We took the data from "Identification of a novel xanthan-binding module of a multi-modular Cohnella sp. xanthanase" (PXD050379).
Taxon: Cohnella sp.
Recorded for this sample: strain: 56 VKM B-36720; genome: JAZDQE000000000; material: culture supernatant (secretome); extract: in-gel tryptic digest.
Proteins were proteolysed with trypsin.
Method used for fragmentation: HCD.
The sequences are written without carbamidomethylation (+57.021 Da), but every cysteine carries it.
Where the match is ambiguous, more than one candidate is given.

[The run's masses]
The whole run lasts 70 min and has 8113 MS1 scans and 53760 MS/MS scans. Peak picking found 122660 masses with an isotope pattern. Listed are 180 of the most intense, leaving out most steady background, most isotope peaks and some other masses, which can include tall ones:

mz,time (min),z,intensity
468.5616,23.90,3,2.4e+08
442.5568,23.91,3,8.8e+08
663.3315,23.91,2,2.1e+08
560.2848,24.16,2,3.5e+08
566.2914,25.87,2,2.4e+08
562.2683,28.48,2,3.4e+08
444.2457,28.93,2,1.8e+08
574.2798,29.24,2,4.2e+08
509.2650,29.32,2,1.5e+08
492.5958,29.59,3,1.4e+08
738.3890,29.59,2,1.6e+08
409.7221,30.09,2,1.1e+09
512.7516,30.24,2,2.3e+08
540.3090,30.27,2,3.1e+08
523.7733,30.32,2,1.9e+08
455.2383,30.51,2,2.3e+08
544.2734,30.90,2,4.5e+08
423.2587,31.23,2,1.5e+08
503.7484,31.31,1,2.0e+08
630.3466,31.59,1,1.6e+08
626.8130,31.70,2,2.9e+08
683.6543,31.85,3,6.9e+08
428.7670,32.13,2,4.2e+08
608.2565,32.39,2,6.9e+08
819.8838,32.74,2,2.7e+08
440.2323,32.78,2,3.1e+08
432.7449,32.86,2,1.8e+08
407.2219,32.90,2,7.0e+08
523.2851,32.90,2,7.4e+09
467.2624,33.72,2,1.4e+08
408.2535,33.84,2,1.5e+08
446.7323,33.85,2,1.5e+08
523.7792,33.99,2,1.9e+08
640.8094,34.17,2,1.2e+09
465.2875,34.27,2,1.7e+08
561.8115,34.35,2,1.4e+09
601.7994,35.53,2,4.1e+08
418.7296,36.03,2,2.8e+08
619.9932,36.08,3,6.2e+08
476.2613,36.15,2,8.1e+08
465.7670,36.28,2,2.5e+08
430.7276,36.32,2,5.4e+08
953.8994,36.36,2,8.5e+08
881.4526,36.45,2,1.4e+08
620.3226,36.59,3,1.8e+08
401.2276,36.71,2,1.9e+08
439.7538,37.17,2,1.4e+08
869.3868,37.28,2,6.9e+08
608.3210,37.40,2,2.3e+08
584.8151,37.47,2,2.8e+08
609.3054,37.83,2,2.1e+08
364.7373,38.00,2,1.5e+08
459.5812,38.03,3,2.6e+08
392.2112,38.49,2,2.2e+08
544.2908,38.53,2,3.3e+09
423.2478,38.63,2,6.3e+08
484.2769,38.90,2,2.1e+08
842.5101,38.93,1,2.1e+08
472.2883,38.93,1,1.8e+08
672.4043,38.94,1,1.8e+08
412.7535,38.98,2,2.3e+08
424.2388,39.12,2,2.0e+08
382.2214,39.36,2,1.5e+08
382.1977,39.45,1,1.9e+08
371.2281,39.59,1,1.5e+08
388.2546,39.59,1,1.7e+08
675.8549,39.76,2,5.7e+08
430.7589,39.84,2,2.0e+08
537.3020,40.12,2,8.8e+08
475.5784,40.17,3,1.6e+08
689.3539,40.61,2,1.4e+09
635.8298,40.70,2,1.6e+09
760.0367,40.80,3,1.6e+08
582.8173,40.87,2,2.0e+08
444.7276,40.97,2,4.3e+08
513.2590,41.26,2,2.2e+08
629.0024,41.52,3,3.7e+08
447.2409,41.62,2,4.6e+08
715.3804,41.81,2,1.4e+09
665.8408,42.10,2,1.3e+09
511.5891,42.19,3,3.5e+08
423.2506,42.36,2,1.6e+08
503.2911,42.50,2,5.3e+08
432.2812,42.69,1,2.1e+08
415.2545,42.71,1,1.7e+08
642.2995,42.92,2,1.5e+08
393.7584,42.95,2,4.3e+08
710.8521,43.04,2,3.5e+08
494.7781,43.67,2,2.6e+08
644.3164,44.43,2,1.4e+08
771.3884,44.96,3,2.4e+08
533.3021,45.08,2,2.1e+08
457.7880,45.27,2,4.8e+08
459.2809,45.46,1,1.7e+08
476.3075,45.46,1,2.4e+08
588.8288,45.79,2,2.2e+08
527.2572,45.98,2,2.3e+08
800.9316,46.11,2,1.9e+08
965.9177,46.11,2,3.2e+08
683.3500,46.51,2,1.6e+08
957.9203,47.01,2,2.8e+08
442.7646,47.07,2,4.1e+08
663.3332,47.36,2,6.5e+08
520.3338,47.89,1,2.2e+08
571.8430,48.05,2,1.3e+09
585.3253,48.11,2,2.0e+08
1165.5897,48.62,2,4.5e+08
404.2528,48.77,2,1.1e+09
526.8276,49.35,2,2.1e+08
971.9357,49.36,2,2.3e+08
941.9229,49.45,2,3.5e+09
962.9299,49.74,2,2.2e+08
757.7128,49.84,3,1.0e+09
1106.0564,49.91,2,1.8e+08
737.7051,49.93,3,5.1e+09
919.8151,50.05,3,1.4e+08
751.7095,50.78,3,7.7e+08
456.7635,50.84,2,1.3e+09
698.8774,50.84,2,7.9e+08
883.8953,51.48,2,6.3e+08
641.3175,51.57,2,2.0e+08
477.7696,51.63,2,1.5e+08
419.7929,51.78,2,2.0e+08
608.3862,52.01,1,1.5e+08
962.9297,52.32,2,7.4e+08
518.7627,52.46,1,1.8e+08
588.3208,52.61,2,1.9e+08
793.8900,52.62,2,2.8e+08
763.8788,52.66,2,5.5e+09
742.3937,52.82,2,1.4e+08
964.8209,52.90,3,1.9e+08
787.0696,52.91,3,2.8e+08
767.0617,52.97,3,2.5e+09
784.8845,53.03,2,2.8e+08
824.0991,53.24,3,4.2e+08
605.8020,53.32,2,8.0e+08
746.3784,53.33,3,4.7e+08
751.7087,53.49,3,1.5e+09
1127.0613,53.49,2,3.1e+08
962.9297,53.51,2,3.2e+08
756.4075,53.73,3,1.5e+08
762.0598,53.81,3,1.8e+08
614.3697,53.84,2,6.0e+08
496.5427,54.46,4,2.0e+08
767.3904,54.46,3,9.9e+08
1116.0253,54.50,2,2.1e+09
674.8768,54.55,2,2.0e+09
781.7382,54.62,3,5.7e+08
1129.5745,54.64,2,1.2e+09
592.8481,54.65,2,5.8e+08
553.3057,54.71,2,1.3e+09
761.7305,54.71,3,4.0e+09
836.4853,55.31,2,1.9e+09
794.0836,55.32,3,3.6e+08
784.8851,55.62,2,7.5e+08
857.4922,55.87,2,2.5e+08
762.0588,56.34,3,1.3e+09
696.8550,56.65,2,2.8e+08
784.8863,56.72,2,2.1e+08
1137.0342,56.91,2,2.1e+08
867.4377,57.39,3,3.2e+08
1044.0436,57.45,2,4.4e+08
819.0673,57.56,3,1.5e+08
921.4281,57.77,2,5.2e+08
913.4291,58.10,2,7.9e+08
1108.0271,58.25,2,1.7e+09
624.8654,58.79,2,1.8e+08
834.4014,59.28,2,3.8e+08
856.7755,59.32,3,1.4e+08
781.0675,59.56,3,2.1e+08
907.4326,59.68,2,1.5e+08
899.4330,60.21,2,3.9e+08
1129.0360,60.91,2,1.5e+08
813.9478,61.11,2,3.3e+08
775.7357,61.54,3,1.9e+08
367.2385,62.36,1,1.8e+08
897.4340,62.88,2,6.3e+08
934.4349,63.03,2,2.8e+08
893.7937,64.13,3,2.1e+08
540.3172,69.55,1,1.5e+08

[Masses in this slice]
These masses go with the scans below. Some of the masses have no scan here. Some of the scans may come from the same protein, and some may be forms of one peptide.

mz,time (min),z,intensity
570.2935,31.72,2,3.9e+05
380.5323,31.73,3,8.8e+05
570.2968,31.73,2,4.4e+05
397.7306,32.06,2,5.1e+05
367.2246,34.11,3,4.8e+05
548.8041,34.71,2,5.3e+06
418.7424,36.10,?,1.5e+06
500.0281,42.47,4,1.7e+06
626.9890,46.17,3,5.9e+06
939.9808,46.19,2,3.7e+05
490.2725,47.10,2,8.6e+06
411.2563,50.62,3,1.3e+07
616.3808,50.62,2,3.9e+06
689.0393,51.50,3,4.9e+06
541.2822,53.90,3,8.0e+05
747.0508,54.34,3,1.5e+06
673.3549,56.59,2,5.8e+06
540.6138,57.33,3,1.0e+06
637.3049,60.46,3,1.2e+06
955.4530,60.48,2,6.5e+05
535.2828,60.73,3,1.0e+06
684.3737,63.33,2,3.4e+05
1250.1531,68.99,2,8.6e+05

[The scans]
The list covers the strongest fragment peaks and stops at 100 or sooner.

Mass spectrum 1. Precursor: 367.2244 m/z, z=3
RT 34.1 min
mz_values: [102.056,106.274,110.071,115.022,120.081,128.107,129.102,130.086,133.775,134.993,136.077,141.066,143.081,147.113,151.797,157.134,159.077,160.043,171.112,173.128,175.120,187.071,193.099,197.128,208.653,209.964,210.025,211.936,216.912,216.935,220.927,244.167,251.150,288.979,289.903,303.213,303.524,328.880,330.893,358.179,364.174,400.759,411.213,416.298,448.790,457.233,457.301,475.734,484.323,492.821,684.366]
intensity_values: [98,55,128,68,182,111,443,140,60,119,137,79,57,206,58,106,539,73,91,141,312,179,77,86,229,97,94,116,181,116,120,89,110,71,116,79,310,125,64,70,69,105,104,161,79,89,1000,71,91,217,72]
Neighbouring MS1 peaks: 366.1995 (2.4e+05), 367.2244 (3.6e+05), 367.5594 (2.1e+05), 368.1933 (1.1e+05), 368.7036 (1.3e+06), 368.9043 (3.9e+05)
Ranking: {"DALRVELKR": "99%"}
Source protein: Alpha-ketoacid dehydrogenase subunit beta (KB449_11985, A0ABT6TFT4, Cohnella hashimotonis)
Matched peaks: 175.120 is y1 +R, 303.213 is y2 +K, 416.298 is y3 +L, 208.653 is y3++, 400.759 is y6++ +RVE, 457.301 is y7++ +L, 492.821 is y8++ +A, 328.880 is y8+++, 187.071 is b2 +DA, 684.366 is b6, 448.790 is y7-NH3++, 159.077 is a2, 102.056 is immonium E

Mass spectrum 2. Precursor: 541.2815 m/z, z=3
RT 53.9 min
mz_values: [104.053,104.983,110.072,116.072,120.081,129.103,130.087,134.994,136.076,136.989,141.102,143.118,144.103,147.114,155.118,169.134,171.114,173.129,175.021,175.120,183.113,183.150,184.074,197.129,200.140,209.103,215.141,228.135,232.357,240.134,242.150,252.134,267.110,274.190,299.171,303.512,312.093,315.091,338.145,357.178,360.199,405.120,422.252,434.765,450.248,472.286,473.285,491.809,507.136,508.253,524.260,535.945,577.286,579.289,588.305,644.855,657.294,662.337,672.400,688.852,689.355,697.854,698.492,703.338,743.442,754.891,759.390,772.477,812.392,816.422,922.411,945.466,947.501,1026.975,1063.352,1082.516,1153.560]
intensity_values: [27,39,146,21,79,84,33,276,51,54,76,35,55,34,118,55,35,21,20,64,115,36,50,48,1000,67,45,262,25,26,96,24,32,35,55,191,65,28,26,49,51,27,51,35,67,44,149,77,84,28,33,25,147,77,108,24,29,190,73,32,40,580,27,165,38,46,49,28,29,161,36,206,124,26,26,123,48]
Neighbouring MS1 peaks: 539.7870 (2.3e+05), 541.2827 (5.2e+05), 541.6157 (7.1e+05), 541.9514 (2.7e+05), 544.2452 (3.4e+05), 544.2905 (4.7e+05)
Ranking: {"NIAGIAHEIDDLANR": "99%"}
Source protein: Dihydrolipoamide acetyltransferase component of pyruvate dehydrogenase complex (KB449_10450, A0ABT6TGE0, Cohnella hashimotonis)
Matched peaks: 175.120 is y1 +R, 360.199 is y3 +AN, 473.285 is y4 +L, 588.305 is y5 +D, 703.338 is y6 +D, 816.422 is y7 +I, 945.466 is y8 +E, 1082.516 is y9 +H, 1153.560 is y10 +A, 577.286 is y10++, 662.337 is y12++ +GI, 697.854 is y13++ +A, 228.135 is b2 +NI, 299.171 is b3 +A, 688.852 is y13-H2O++, 200.140 is a2, 143.118 is internal GI-CO, 171.114 is internal GI, 209.103 is internal AH, 242.150 is internal IAG, 267.110 is internal HE, 338.145 is internal AHE, 110.072 is immonium H, 689.355 is y13-H2O++ 13C

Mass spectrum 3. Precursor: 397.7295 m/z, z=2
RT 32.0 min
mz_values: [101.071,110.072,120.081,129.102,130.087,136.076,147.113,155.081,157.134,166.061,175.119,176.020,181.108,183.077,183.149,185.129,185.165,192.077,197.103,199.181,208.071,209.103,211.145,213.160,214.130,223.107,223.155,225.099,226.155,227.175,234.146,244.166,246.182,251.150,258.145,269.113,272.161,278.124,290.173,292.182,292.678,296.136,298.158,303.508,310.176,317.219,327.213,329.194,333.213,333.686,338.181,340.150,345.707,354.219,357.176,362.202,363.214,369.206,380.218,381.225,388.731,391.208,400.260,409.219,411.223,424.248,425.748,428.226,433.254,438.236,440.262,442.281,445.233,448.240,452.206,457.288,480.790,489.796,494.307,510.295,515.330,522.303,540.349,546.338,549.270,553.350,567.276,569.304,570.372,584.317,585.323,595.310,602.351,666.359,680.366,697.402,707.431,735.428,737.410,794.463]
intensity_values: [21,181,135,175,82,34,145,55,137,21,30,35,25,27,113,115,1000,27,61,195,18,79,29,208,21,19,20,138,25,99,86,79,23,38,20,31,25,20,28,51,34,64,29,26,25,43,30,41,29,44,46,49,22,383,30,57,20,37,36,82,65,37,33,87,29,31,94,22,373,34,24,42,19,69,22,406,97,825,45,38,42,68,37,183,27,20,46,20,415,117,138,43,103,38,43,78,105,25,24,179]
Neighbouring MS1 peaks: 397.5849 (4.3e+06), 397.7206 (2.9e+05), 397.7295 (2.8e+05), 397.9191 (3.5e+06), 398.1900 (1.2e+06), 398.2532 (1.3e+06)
Ranking: none found

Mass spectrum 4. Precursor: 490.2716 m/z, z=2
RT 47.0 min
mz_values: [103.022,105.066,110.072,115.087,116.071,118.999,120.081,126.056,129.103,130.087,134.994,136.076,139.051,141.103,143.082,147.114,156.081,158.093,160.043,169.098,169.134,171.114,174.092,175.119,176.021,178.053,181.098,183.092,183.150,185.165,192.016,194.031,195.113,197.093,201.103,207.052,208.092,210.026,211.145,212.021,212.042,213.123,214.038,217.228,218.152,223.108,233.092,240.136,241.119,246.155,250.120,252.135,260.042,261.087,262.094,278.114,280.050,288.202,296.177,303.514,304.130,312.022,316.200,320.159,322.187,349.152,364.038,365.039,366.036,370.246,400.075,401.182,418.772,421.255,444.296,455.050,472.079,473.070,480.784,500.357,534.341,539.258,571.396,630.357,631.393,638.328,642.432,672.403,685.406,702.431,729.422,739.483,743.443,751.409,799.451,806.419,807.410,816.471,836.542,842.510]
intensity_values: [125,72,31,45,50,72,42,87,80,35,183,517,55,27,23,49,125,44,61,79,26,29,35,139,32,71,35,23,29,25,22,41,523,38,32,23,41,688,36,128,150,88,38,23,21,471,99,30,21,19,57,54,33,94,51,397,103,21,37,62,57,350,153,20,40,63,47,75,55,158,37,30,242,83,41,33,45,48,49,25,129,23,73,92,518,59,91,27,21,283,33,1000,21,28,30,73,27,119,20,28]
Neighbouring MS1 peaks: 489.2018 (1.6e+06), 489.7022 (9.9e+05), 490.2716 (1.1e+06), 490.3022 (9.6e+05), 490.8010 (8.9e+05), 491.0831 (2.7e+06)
Ranking: {"YNAPIVFR": "99%"}
Source protein: Alpha-ketoacid dehydrogenase subunit beta (KB449_11985, A0ABT6TFT4, Cohnella hashimotonis)
Matched peaks: 175.119 is y1 +R, 322.187 is y2 +F, 421.255 is y3 +V, 534.341 is y4 +I, 631.393 is y5 +P, 316.200 is y5++, 702.431 is y6 +A, 816.471 is y7 +N, 278.114 is b2 +YN, 349.152 is b3 +A, 158.093 is y1-NH3, 685.406 is y6-NH3, 799.451 is y7-NH3, 261.087 is b2-NH3, 250.120 is a2, 120.081 is immonium F, 136.076 is immonium Y

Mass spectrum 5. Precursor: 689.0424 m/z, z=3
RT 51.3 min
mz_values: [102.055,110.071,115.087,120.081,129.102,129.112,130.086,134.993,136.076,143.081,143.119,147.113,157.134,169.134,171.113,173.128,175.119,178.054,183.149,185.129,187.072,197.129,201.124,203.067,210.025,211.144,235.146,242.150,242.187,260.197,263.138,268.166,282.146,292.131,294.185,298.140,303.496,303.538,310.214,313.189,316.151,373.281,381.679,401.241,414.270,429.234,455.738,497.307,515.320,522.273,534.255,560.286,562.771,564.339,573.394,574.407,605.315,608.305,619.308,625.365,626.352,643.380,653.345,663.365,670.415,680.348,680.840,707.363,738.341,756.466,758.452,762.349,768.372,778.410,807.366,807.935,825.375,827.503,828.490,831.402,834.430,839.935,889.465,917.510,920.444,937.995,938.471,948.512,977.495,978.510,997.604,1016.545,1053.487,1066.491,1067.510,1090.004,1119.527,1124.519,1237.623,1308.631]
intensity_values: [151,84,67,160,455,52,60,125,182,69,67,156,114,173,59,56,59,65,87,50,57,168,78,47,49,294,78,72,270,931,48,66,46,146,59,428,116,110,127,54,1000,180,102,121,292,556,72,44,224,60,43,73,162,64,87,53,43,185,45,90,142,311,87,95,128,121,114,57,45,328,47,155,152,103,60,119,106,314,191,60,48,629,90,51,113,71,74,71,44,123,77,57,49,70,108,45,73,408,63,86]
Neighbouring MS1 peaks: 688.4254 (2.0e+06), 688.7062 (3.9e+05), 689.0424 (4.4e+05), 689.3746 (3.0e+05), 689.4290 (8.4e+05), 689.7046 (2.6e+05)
Ranking: {"AAELHTDSLEGLAIQTPGIK picked at isotope +1": "99%"}
Source protein: Alpha-ketoacid dehydrogenase subunit beta (KB449_11985, A0ABT6TFT4, Cohnella hashimotonis)
Matched peaks: 147.113 is y1 +K, 260.197 is y2 +I, 414.270 is y4 +PG, 515.320 is y5 +T, 643.380 is y6 +Q, 756.466 is y7 +I, 827.503 is y8 +A, 997.604 is y10 +GL, 143.081 is b2 +AA, 522.273 is b5 +ELH, 738.341 is b7 +TD, 825.375 is b8 +S, 938.471 is b9 +L, 1067.510 is b10 +E, 534.255 is b10++, 1124.519 is b11 +G, 562.771 is b11++, 1237.623 is b12 +L, 619.308 is b12++, 1308.631 is b13 +A, 129.102 is y1-H2O, 130.086 is y1-NH3, 242.187 is y2-H2O, 497.307 is y5-H2O, 625.365 is y6-H2O, 626.352 is y6-NH3, 313.189 is y6-H2O++, 605.315 is b6-H2O, 807.366 is b8-H2O, 920.444 is b9-H2O, 115.087 is a2, 242.150 is internal GLA, 268.166 is internal PGI, 298.140 is internal DSL-H2O, 316.151 is internal DSL, 102.055 is immonium E, 110.071 is immonium H

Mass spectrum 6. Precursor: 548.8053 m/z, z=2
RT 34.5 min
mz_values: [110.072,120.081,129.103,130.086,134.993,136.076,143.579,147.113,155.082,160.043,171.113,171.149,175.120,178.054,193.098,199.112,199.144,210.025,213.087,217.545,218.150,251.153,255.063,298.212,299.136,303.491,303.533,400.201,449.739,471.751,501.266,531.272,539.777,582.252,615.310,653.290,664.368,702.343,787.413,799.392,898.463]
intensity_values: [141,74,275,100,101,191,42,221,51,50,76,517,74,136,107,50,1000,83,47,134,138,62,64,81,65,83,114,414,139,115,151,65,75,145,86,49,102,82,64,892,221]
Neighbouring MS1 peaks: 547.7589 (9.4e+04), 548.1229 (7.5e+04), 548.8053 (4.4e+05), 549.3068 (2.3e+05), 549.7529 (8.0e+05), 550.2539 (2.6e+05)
Ranking: {"VVVPSNPADAK": "99%"}
Source protein: Alpha-ketoacid dehydrogenase subunit beta (KB449_11985, A0ABT6TFT4, Cohnella hashimotonis)
Matched peaks: 147.113 is y1 +K, 218.150 is y2 +A, 501.266 is y5 +PAD, 615.310 is y6 +N, 702.343 is y7 +S, 799.392 is y8 +P, 400.201 is y8++, 898.463 is y9 +V, 449.739 is y9++, 199.144 is b2 +VV, 298.212 is b3 +V, 129.103 is y1-H2O, 130.086 is y1-NH3, 171.149 is a2, 299.136 is internal PSN, 582.252 is internal PSNPAD

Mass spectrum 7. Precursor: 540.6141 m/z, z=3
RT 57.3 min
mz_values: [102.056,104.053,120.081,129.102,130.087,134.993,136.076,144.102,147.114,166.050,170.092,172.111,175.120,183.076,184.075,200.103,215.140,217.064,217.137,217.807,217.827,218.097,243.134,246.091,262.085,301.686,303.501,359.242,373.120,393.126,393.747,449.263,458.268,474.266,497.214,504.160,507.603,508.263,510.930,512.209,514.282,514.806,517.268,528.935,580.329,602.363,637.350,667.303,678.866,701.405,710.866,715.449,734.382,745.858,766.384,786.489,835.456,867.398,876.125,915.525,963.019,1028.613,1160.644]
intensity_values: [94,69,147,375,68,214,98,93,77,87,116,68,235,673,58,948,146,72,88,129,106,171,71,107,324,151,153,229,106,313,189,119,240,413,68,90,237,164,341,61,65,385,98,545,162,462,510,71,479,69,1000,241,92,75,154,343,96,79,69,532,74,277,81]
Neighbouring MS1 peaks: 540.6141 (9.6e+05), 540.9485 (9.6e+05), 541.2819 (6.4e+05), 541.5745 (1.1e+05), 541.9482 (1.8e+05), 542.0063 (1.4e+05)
Ranking: {"AQM[+15.9949]NMIEAIKDALR": "98%"}
Source protein: Alpha-ketoacid dehydrogenase subunit beta (KB449_11985, A0ABT6TFT4, Cohnella hashimotonis)
Matched peaks: 175.120 is y1 +R, 359.242 is y3 +AL, 474.266 is y4 +D, 602.363 is y5 +K, 301.686 is y5++, 715.449 is y6 +I, 786.489 is y7 +A, 393.747 is y7++, 915.525 is y8 +E, 458.268 is y8++, 1028.613 is y9 +I, 514.806 is y9++, 580.329 is y10++ +M, 637.350 is y11++ +N, 710.866 is y12++ +M[+15.9949], 200.103 is b2 +AQ, 449.263 is y8-H2O++, 678.866 is y12-CH4SO++, 766.384 is y13-NH3++, 183.076 is b2-NH3, 172.111 is a2, 215.140 is internal IE-CO, 218.097 is internal NM-CO, 243.134 is internal IE, 246.091 is internal NM, 262.085 is internal M[+15.9949]N, 393.126 is internal M[+15.9949]NM, 102.056 is immonium E, 104.053 is immonium M

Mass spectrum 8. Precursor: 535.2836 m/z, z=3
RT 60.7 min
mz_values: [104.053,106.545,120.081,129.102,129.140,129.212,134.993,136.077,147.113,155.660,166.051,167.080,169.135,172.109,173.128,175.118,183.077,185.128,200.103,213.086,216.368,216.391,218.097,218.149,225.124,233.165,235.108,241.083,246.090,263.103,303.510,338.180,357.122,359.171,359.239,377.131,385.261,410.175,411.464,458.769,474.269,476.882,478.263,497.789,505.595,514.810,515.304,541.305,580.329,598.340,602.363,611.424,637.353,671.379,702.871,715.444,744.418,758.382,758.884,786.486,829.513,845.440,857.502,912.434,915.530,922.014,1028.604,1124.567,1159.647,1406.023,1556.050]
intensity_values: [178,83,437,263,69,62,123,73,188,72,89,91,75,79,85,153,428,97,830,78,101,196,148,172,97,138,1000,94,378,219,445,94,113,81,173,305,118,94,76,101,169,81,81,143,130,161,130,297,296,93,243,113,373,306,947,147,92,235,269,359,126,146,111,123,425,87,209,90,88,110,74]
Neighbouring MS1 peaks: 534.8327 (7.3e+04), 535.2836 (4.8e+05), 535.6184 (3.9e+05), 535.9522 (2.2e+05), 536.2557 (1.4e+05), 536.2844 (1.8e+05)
Against scan 7, this peptide measures about 15.99 Da lighter. Shared peaks include scan 7's y5, y6, y7, y8, y9, y9++, y10++ and y11++. Moved by the same mass, divided by the ion's charge: that scan's y12++ to 702.871.
Ranking: {"AQMNMIEAIKDALR": "99%"}
Source protein: Alpha-ketoacid dehydrogenase subunit beta (KB449_11985, A0ABT6TFT4, Cohnella hashimotonis)
Matched peaks: 175.118 is y1 +R, 359.239 is y3 +AL, 474.269 is y4 +D, 602.363 is y5 +K, 715.444 is y6 +I, 786.486 is y7 +A, 915.530 is y8 +E, 1028.604 is y9 +I, 514.810 is y9++, 1159.647 is y10 +M, 580.329 is y10++, 637.353 is y11++ +N, 702.871 is y12++ +M, 200.103 is b2 +AQ, 758.382 is y13-NH3++, 183.077 is b2-NH3, 172.109 is a2, 377.131 is internal MNM, 104.053 is immonium M, 758.884 is y13-NH3++ 13C

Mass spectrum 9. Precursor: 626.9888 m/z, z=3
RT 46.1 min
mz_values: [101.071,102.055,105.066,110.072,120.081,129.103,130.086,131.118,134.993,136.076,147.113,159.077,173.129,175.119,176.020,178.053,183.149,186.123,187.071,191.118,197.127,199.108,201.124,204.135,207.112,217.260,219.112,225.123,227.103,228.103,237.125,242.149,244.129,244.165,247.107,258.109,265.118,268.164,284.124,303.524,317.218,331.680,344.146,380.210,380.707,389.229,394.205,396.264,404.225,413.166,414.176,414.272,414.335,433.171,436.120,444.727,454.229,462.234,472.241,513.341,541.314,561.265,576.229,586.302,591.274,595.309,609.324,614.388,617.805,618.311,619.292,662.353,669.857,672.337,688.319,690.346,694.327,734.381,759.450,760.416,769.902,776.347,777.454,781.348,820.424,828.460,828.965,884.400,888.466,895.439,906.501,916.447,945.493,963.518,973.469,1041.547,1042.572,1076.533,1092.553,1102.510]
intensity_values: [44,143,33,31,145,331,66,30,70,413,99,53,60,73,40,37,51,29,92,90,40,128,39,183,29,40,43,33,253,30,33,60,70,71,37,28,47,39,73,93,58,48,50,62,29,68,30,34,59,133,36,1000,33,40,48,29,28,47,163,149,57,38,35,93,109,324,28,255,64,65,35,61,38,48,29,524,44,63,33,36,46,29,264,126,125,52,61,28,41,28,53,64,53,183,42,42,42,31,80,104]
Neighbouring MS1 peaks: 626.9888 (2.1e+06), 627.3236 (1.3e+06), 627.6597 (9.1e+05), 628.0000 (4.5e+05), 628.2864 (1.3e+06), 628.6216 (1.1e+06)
Ranking: {"AFKDEVPEGEYTVPLGK": "99%"}
Source protein: Alpha-ketoacid dehydrogenase subunit beta (KB449_11985, A0ABT6TFT4, Cohnella hashimotonis)
Matched peaks: 147.113 is y1 +K, 204.135 is y2 +G, 317.218 is y3 +L, 414.272 is y4 +P, 513.341 is y5 +V, 614.388 is y6 +T, 777.454 is y7 +Y, 389.229 is y7++, 906.501 is y8 +E, 963.518 is y9 +G, 1092.553 is y10 +E, 595.309 is y11++ +P, 219.112 is b2 +AF, 462.234 is b4 +KD, 591.274 is b5 +E, 690.346 is b6 +V, 394.205 is b7++ +P, 916.447 is b8 +E, 973.469 is b9 +G, 1102.510 is b10 +E, 129.103 is y1-H2O, 130.086 is y1-NH3, 186.123 is y2-H2O, 396.264 is y4-H2O, 759.450 is y7-H2O, 760.416 is y7-NH3, 586.302 is y11-H2O++, 672.337 is b6-H2O, 191.118 is a2, 662.353 is a6, 159.077 is internal EG-CO, 173.129 is internal TV-CO, 187.071 is internal EG, 197.127 is internal VP, 199.108 is internal PE-CO, 201.124 is internal TV, 227.103 is internal PE, 237.125 is internal YT-CO, 244.129 is internal KD, 247.107 is internal YT-H2O, 265.118 is internal YT, 268.164 is internal PLG, 284.124 is internal PEG, 344.146 is internal DEV, 413.166 is internal PEGE, 472.241 is internal KDEV, 576.229 is internal PEGEY, 102.055 is immonium E, 120.081 is immonium F, 136.076 is immonium Y

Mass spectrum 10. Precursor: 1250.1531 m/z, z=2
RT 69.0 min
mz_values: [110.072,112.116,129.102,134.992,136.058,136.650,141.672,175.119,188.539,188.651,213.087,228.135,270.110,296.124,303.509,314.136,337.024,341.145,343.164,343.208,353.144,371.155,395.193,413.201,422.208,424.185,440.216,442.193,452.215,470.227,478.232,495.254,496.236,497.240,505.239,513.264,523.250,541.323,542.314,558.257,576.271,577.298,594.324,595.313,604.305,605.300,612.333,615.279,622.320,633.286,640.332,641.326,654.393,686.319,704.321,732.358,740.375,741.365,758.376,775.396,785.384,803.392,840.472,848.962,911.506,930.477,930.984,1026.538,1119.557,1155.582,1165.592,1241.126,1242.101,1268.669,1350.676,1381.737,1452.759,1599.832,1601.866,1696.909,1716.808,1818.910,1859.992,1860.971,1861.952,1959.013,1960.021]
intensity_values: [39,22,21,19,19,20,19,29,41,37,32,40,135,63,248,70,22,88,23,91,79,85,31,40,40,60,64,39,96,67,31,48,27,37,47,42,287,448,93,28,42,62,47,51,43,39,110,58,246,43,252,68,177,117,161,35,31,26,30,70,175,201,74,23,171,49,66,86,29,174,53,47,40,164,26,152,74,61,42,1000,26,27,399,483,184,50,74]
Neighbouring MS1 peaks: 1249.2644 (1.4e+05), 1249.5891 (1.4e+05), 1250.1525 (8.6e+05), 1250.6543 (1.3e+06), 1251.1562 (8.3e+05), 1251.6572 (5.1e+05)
Ranking: no reliable match

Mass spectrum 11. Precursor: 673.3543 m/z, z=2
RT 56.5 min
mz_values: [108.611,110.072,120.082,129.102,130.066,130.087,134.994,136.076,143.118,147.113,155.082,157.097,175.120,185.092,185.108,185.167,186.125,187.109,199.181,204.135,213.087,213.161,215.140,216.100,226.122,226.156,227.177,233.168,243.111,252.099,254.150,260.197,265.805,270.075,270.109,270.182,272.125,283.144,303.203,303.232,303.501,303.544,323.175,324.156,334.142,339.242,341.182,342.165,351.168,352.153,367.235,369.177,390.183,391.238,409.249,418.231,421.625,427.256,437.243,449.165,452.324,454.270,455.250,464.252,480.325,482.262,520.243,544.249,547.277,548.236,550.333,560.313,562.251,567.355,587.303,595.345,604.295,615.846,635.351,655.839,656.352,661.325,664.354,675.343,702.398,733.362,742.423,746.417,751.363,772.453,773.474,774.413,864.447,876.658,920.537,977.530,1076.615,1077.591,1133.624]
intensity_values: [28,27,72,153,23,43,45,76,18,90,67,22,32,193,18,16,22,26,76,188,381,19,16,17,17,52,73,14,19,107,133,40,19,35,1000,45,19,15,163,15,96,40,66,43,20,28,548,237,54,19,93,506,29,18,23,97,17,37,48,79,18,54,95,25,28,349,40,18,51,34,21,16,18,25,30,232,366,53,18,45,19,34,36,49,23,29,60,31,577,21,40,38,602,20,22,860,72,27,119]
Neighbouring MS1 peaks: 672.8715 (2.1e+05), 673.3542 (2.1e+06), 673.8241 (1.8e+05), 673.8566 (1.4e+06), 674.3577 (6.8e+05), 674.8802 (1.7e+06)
Ranking: {"DPGVLLFGEDVGK": "99%"}
Source protein: Alpha-ketoacid dehydrogenase subunit beta (KB449_11985, A0ABT6TFT4, Cohnella hashimotonis)
Matched peaks: 147.113 is y1 +K, 204.135 is y2 +G, 303.203 is y3 +V, 418.231 is y4 +D, 547.277 is y5 +E, 604.295 is y6 +G, 751.363 is y7 +F, 864.447 is y8 +L, 977.530 is y9 +L, 1133.624 is y11 +GV, 615.846 is y12++ +P, 213.087 is b2 +DP, 270.109 is b3 +G, 369.177 is b4 +V, 482.262 is b5 +L, 595.345 is b6 +L, 129.102 is y1-H2O, 130.087 is y1-NH3, 186.125 is y2-H2O, 187.109 is y2-NH3, 252.099 is b3-H2O, 351.168 is b4-H2O, 464.252 is b5-H2O, 185.092 is a2, 341.182 is a4, 454.270 is a5, 567.355 is a6, 664.354 is prec-H2O++, 155.082 is internal PG, 157.097 is internal GV, 185.167 is internal VL-CO, 199.181 is internal LL-CO, 213.161 is internal VL, 227.177 is internal LL, 254.150 is internal PGV, 270.182 is internal GVL, 272.125 is internal DVG, 334.142 is internal FGE, 367.235 is internal PGVL, 449.165 is internal FGED, 120.082 is immonium F

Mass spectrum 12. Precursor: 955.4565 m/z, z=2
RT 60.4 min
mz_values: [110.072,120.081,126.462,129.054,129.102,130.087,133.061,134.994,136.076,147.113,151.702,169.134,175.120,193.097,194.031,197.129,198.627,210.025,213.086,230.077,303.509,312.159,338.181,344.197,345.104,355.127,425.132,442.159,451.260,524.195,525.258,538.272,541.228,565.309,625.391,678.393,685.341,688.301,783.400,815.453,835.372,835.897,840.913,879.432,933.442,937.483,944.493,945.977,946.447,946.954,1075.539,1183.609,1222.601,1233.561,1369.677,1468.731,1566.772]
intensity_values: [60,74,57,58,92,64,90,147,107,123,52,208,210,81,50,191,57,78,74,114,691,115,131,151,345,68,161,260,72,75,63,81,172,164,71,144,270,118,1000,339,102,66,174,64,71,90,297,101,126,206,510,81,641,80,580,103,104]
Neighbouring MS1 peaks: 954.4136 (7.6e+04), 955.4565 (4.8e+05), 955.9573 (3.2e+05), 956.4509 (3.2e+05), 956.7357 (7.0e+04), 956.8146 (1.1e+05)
Ranking: {"DNDPVFFMEHLNLYR": "90%"}
Source protein: Alpha-ketoacid dehydrogenase subunit beta (KB449_11985, A0ABT6TFT4, Cohnella hashimotonis)
Matched peaks: 175.120 is y1 +R, 338.181 is y2 +Y, 451.260 is y3 +L, 565.309 is y4 +N, 678.393 is y5 +L, 815.453 is y6 +H, 944.493 is y7 +E, 1075.539 is y8 +M, 538.272 is y8++, 1222.601 is y9 +F, 1369.677 is y10 +F, 685.341 is y10++, 1468.731 is y11 +V, 783.400 is y12++ +P, 840.913 is y13++ +D, 230.077 is b2 +DN, 345.104 is b3 +D, 442.159 is b4 +P, 541.228 is b5 +V, 688.301 is b6 +F, 835.372 is b7 +F, 425.132 is b4-NH3, 524.195 is b5-NH3, 946.447 is prec-H2O++, 169.134 is internal PV-CO, 197.129 is internal PV, 213.086 is internal DP, 344.197 is internal PVF, 110.072 is immonium H, 120.081 is immonium F, 136.076 is immonium Y, 946.954 is prec-H2O++ 13C

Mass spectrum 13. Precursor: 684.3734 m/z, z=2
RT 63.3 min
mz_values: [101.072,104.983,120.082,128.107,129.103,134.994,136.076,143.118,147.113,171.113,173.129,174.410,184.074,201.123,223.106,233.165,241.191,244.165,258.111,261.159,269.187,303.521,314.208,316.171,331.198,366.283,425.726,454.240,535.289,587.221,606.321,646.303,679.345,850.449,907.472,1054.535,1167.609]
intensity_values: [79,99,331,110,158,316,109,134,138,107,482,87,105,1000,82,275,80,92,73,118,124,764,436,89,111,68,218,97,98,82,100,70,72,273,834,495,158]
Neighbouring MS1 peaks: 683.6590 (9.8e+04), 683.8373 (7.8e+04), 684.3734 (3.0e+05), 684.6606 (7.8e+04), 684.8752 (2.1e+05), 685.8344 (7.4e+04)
Ranking: {"SLLFGPFAGFSPK": "99%"}
Source protein: Probable malate:quinone oxidoreductase (mqo, A0A3D9IMC6, Cohnella phaseoli)
Matched peaks: 147.113 is y1 +K, 244.165 is y2 +P, 331.198 is y3 +S, 535.289 is y5 +GF, 606.321 is y6 +A, 850.449 is y8 +PF, 425.726 is y8++, 907.472 is y9 +G, 454.240 is y9++, 1054.535 is y10 +F, 1167.609 is y11 +L, 201.123 is b2 +SL, 314.208 is b3 +L, 129.103 is y1-H2O, 173.129 is a2, 233.165 is internal LF-CO, 261.159 is internal LF, 120.082 is immonium F

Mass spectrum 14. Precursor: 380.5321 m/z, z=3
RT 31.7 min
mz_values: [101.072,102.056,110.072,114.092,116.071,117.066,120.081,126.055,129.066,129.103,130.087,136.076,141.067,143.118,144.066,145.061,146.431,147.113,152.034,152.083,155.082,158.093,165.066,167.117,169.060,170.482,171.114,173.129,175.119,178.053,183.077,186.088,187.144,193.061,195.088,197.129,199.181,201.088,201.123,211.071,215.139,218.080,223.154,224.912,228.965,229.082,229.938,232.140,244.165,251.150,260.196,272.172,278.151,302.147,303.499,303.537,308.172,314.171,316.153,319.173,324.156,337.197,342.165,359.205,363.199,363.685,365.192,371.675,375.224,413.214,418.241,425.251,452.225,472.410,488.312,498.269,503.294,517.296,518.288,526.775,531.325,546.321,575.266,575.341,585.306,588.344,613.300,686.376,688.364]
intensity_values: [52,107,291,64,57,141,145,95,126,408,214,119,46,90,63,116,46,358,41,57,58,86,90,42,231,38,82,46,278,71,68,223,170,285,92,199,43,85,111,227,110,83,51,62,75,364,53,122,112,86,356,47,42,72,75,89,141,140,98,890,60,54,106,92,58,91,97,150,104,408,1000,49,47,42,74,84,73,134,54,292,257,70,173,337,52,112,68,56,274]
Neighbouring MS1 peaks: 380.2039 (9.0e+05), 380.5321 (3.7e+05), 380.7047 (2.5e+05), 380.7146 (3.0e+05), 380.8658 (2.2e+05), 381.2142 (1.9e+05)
Ranking: {"SGGLHLSESPR": "99%"}
Source protein: Dihydrolipoamide acetyltransferase component of pyruvate dehydrogenase complex (KB449_10450, A0ABT6TGE0, Cohnella hashimotonis)
Matched peaks: 175.119 is y1 +R, 272.172 is y2 +P, 359.205 is y3 +S, 688.364 is y6 +LSE, 413.214 is y7++ +H, 498.269 is y9++ +GL, 526.775 is y10++ +G, 145.061 is b2 +SG, 452.225 is b5 +GLH, 158.093 is y1-NH3, 117.066 is a2, 102.056 is immonium E, 110.072 is immonium H

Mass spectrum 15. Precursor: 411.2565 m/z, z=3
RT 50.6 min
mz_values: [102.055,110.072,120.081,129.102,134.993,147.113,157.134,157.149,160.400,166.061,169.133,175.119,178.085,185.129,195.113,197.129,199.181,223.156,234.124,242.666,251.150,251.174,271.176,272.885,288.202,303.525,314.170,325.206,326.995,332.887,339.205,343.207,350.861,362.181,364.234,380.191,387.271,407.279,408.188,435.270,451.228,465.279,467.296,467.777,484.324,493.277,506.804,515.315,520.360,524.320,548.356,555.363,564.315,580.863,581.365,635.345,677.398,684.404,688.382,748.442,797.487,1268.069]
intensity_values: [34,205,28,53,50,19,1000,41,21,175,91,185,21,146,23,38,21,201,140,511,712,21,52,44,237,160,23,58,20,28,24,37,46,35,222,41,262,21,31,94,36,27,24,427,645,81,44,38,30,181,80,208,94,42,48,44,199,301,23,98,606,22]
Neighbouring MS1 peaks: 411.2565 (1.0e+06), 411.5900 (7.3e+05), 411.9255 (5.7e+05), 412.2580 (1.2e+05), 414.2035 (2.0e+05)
Ranking: {"AILHLEAPVLR": "99%"}
Source protein: Alpha-ketoacid dehydrogenase subunit beta (KB449_11985, A0ABT6TFT4, Cohnella hashimotonis)
Matched peaks: 175.119 is y1 +R, 288.202 is y2 +L, 387.271 is y3 +V, 484.324 is y4 +P, 242.666 is y4++, 555.363 is y5 +A, 684.404 is y6 +E, 797.487 is y7 +L, 467.777 is y8++ +H, 524.320 is y9++ +L, 580.863 is y10++ +I, 185.129 is b2 +AI, 435.270 is b4 +LH, 548.356 is b5 +L, 677.398 is b6 +E, 339.205 is b6++, 748.442 is b7 +A, 271.176 is y2-NH3, 467.296 is y4-NH3, 515.315 is y9-H2O++, 157.134 is a2, 407.279 is a4, 520.360 is a5, 169.133 is internal PV-CO, 197.129 is internal PV, 223.156 is internal LH-CO, 251.150 is internal LH, 314.170 is internal LEA, 362.181 is internal HLE-H2O, 364.234 is internal ILH, 380.191 is internal HLE, 451.228 is internal HLEA, 493.277 is internal LHLE, 102.055 is immonium E, 110.072 is immonium H, 581.365 is y10++ 13C

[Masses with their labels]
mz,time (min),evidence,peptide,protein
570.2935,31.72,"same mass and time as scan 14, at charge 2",SGGLHLSESPR,Dihydrolipoamide acetyltransferase component of pyruvate dehydrogenase complex (A0ABT6TGE0)
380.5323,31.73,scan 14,SGGLHLSESPR,Dihydrolipoamide acetyltransferase component of pyruvate dehydrogenase complex (A0ABT6TGE0)
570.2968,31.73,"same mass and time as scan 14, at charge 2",SGGLHLSESPR,Dihydrolipoamide acetyltransferase component of pyruvate dehydrogenase complex (A0ABT6TGE0)
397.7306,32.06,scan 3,unknown,-
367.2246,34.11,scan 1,DALRVELKR,Alpha-ketoacid dehydrogenase subunit beta (A0ABT6TFT4)
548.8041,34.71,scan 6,VVVPSNPADAK,Alpha-ketoacid dehydrogenase subunit beta (A0ABT6TFT4)
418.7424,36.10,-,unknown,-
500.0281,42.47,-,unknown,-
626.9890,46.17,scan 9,AFKDEVPEGEYTVPLGK,Alpha-ketoacid dehydrogenase subunit beta (A0ABT6TFT4)
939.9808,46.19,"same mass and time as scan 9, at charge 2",AFKDEVPEGEYTVPLGK,Alpha-ketoacid dehydrogenase subunit beta (A0ABT6TFT4)
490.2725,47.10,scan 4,YNAPIVFR,Alpha-ketoacid dehydrogenase subunit beta (A0ABT6TFT4)
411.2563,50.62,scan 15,AILHLEAPVLR,Alpha-ketoacid dehydrogenase subunit beta (A0ABT6TFT4)
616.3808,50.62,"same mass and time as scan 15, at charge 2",AILHLEAPVLR,Alpha-ketoacid dehydrogenase subunit beta (A0ABT6TFT4)
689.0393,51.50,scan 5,AAELHTDSLEGLAIQTPGIK picked at isotope +1,Alpha-ketoacid dehydrogenase subunit beta (A0ABT6TFT4)
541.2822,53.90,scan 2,NIAGIAHEIDDLANR,Dihydrolipoamide acetyltransferase component of pyruvate dehydrogenase complex (A0ABT6TGE0)
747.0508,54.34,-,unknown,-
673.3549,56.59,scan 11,DPGVLLFGEDVGK,Alpha-ketoacid dehydrogenase subunit beta (A0ABT6TFT4)
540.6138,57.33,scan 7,AQM[+15.9949]NMIEAIKDALR,Alpha-ketoacid dehydrogenase subunit beta (A0ABT6TFT4)
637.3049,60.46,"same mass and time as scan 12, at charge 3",DNDPVFFMEHLNLYR,Alpha-ketoacid dehydrogenase subunit beta (A0ABT6TFT4)
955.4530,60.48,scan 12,DNDPVFFMEHLNLYR,Alpha-ketoacid dehydrogenase subunit beta (A0ABT6TFT4)
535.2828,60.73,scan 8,AQMNMIEAIKDALR,Alpha-ketoacid dehydrogenase subunit beta (A0ABT6TFT4)
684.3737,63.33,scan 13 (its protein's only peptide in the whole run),SLLFGPFAGFSPK,mqo (rests on one peptide)
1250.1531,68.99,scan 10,unknown,-

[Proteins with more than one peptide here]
- Scans 1, 4, 5, 6, 7, 8, 9, 11, 12 and 15: 9 peptides of Alpha-ketoacid dehydrogenase subunit beta (KB449_11985, A0ABT6TFT4, Cohnella hashimotonis). These scans cover residues 2-33, 109-116, 125-155, 164-195 and 281-291 of its 325 residues.
- Scans 2 and 14: 2 peptides of Dihydrolipoamide acetyltransferase component of pyruvate dehydrogenase complex (KB449_10450, A0ABT6TGE0, Cohnella hashimotonis). These scans cover residues 219-229 and 360-374 of its 474 residues.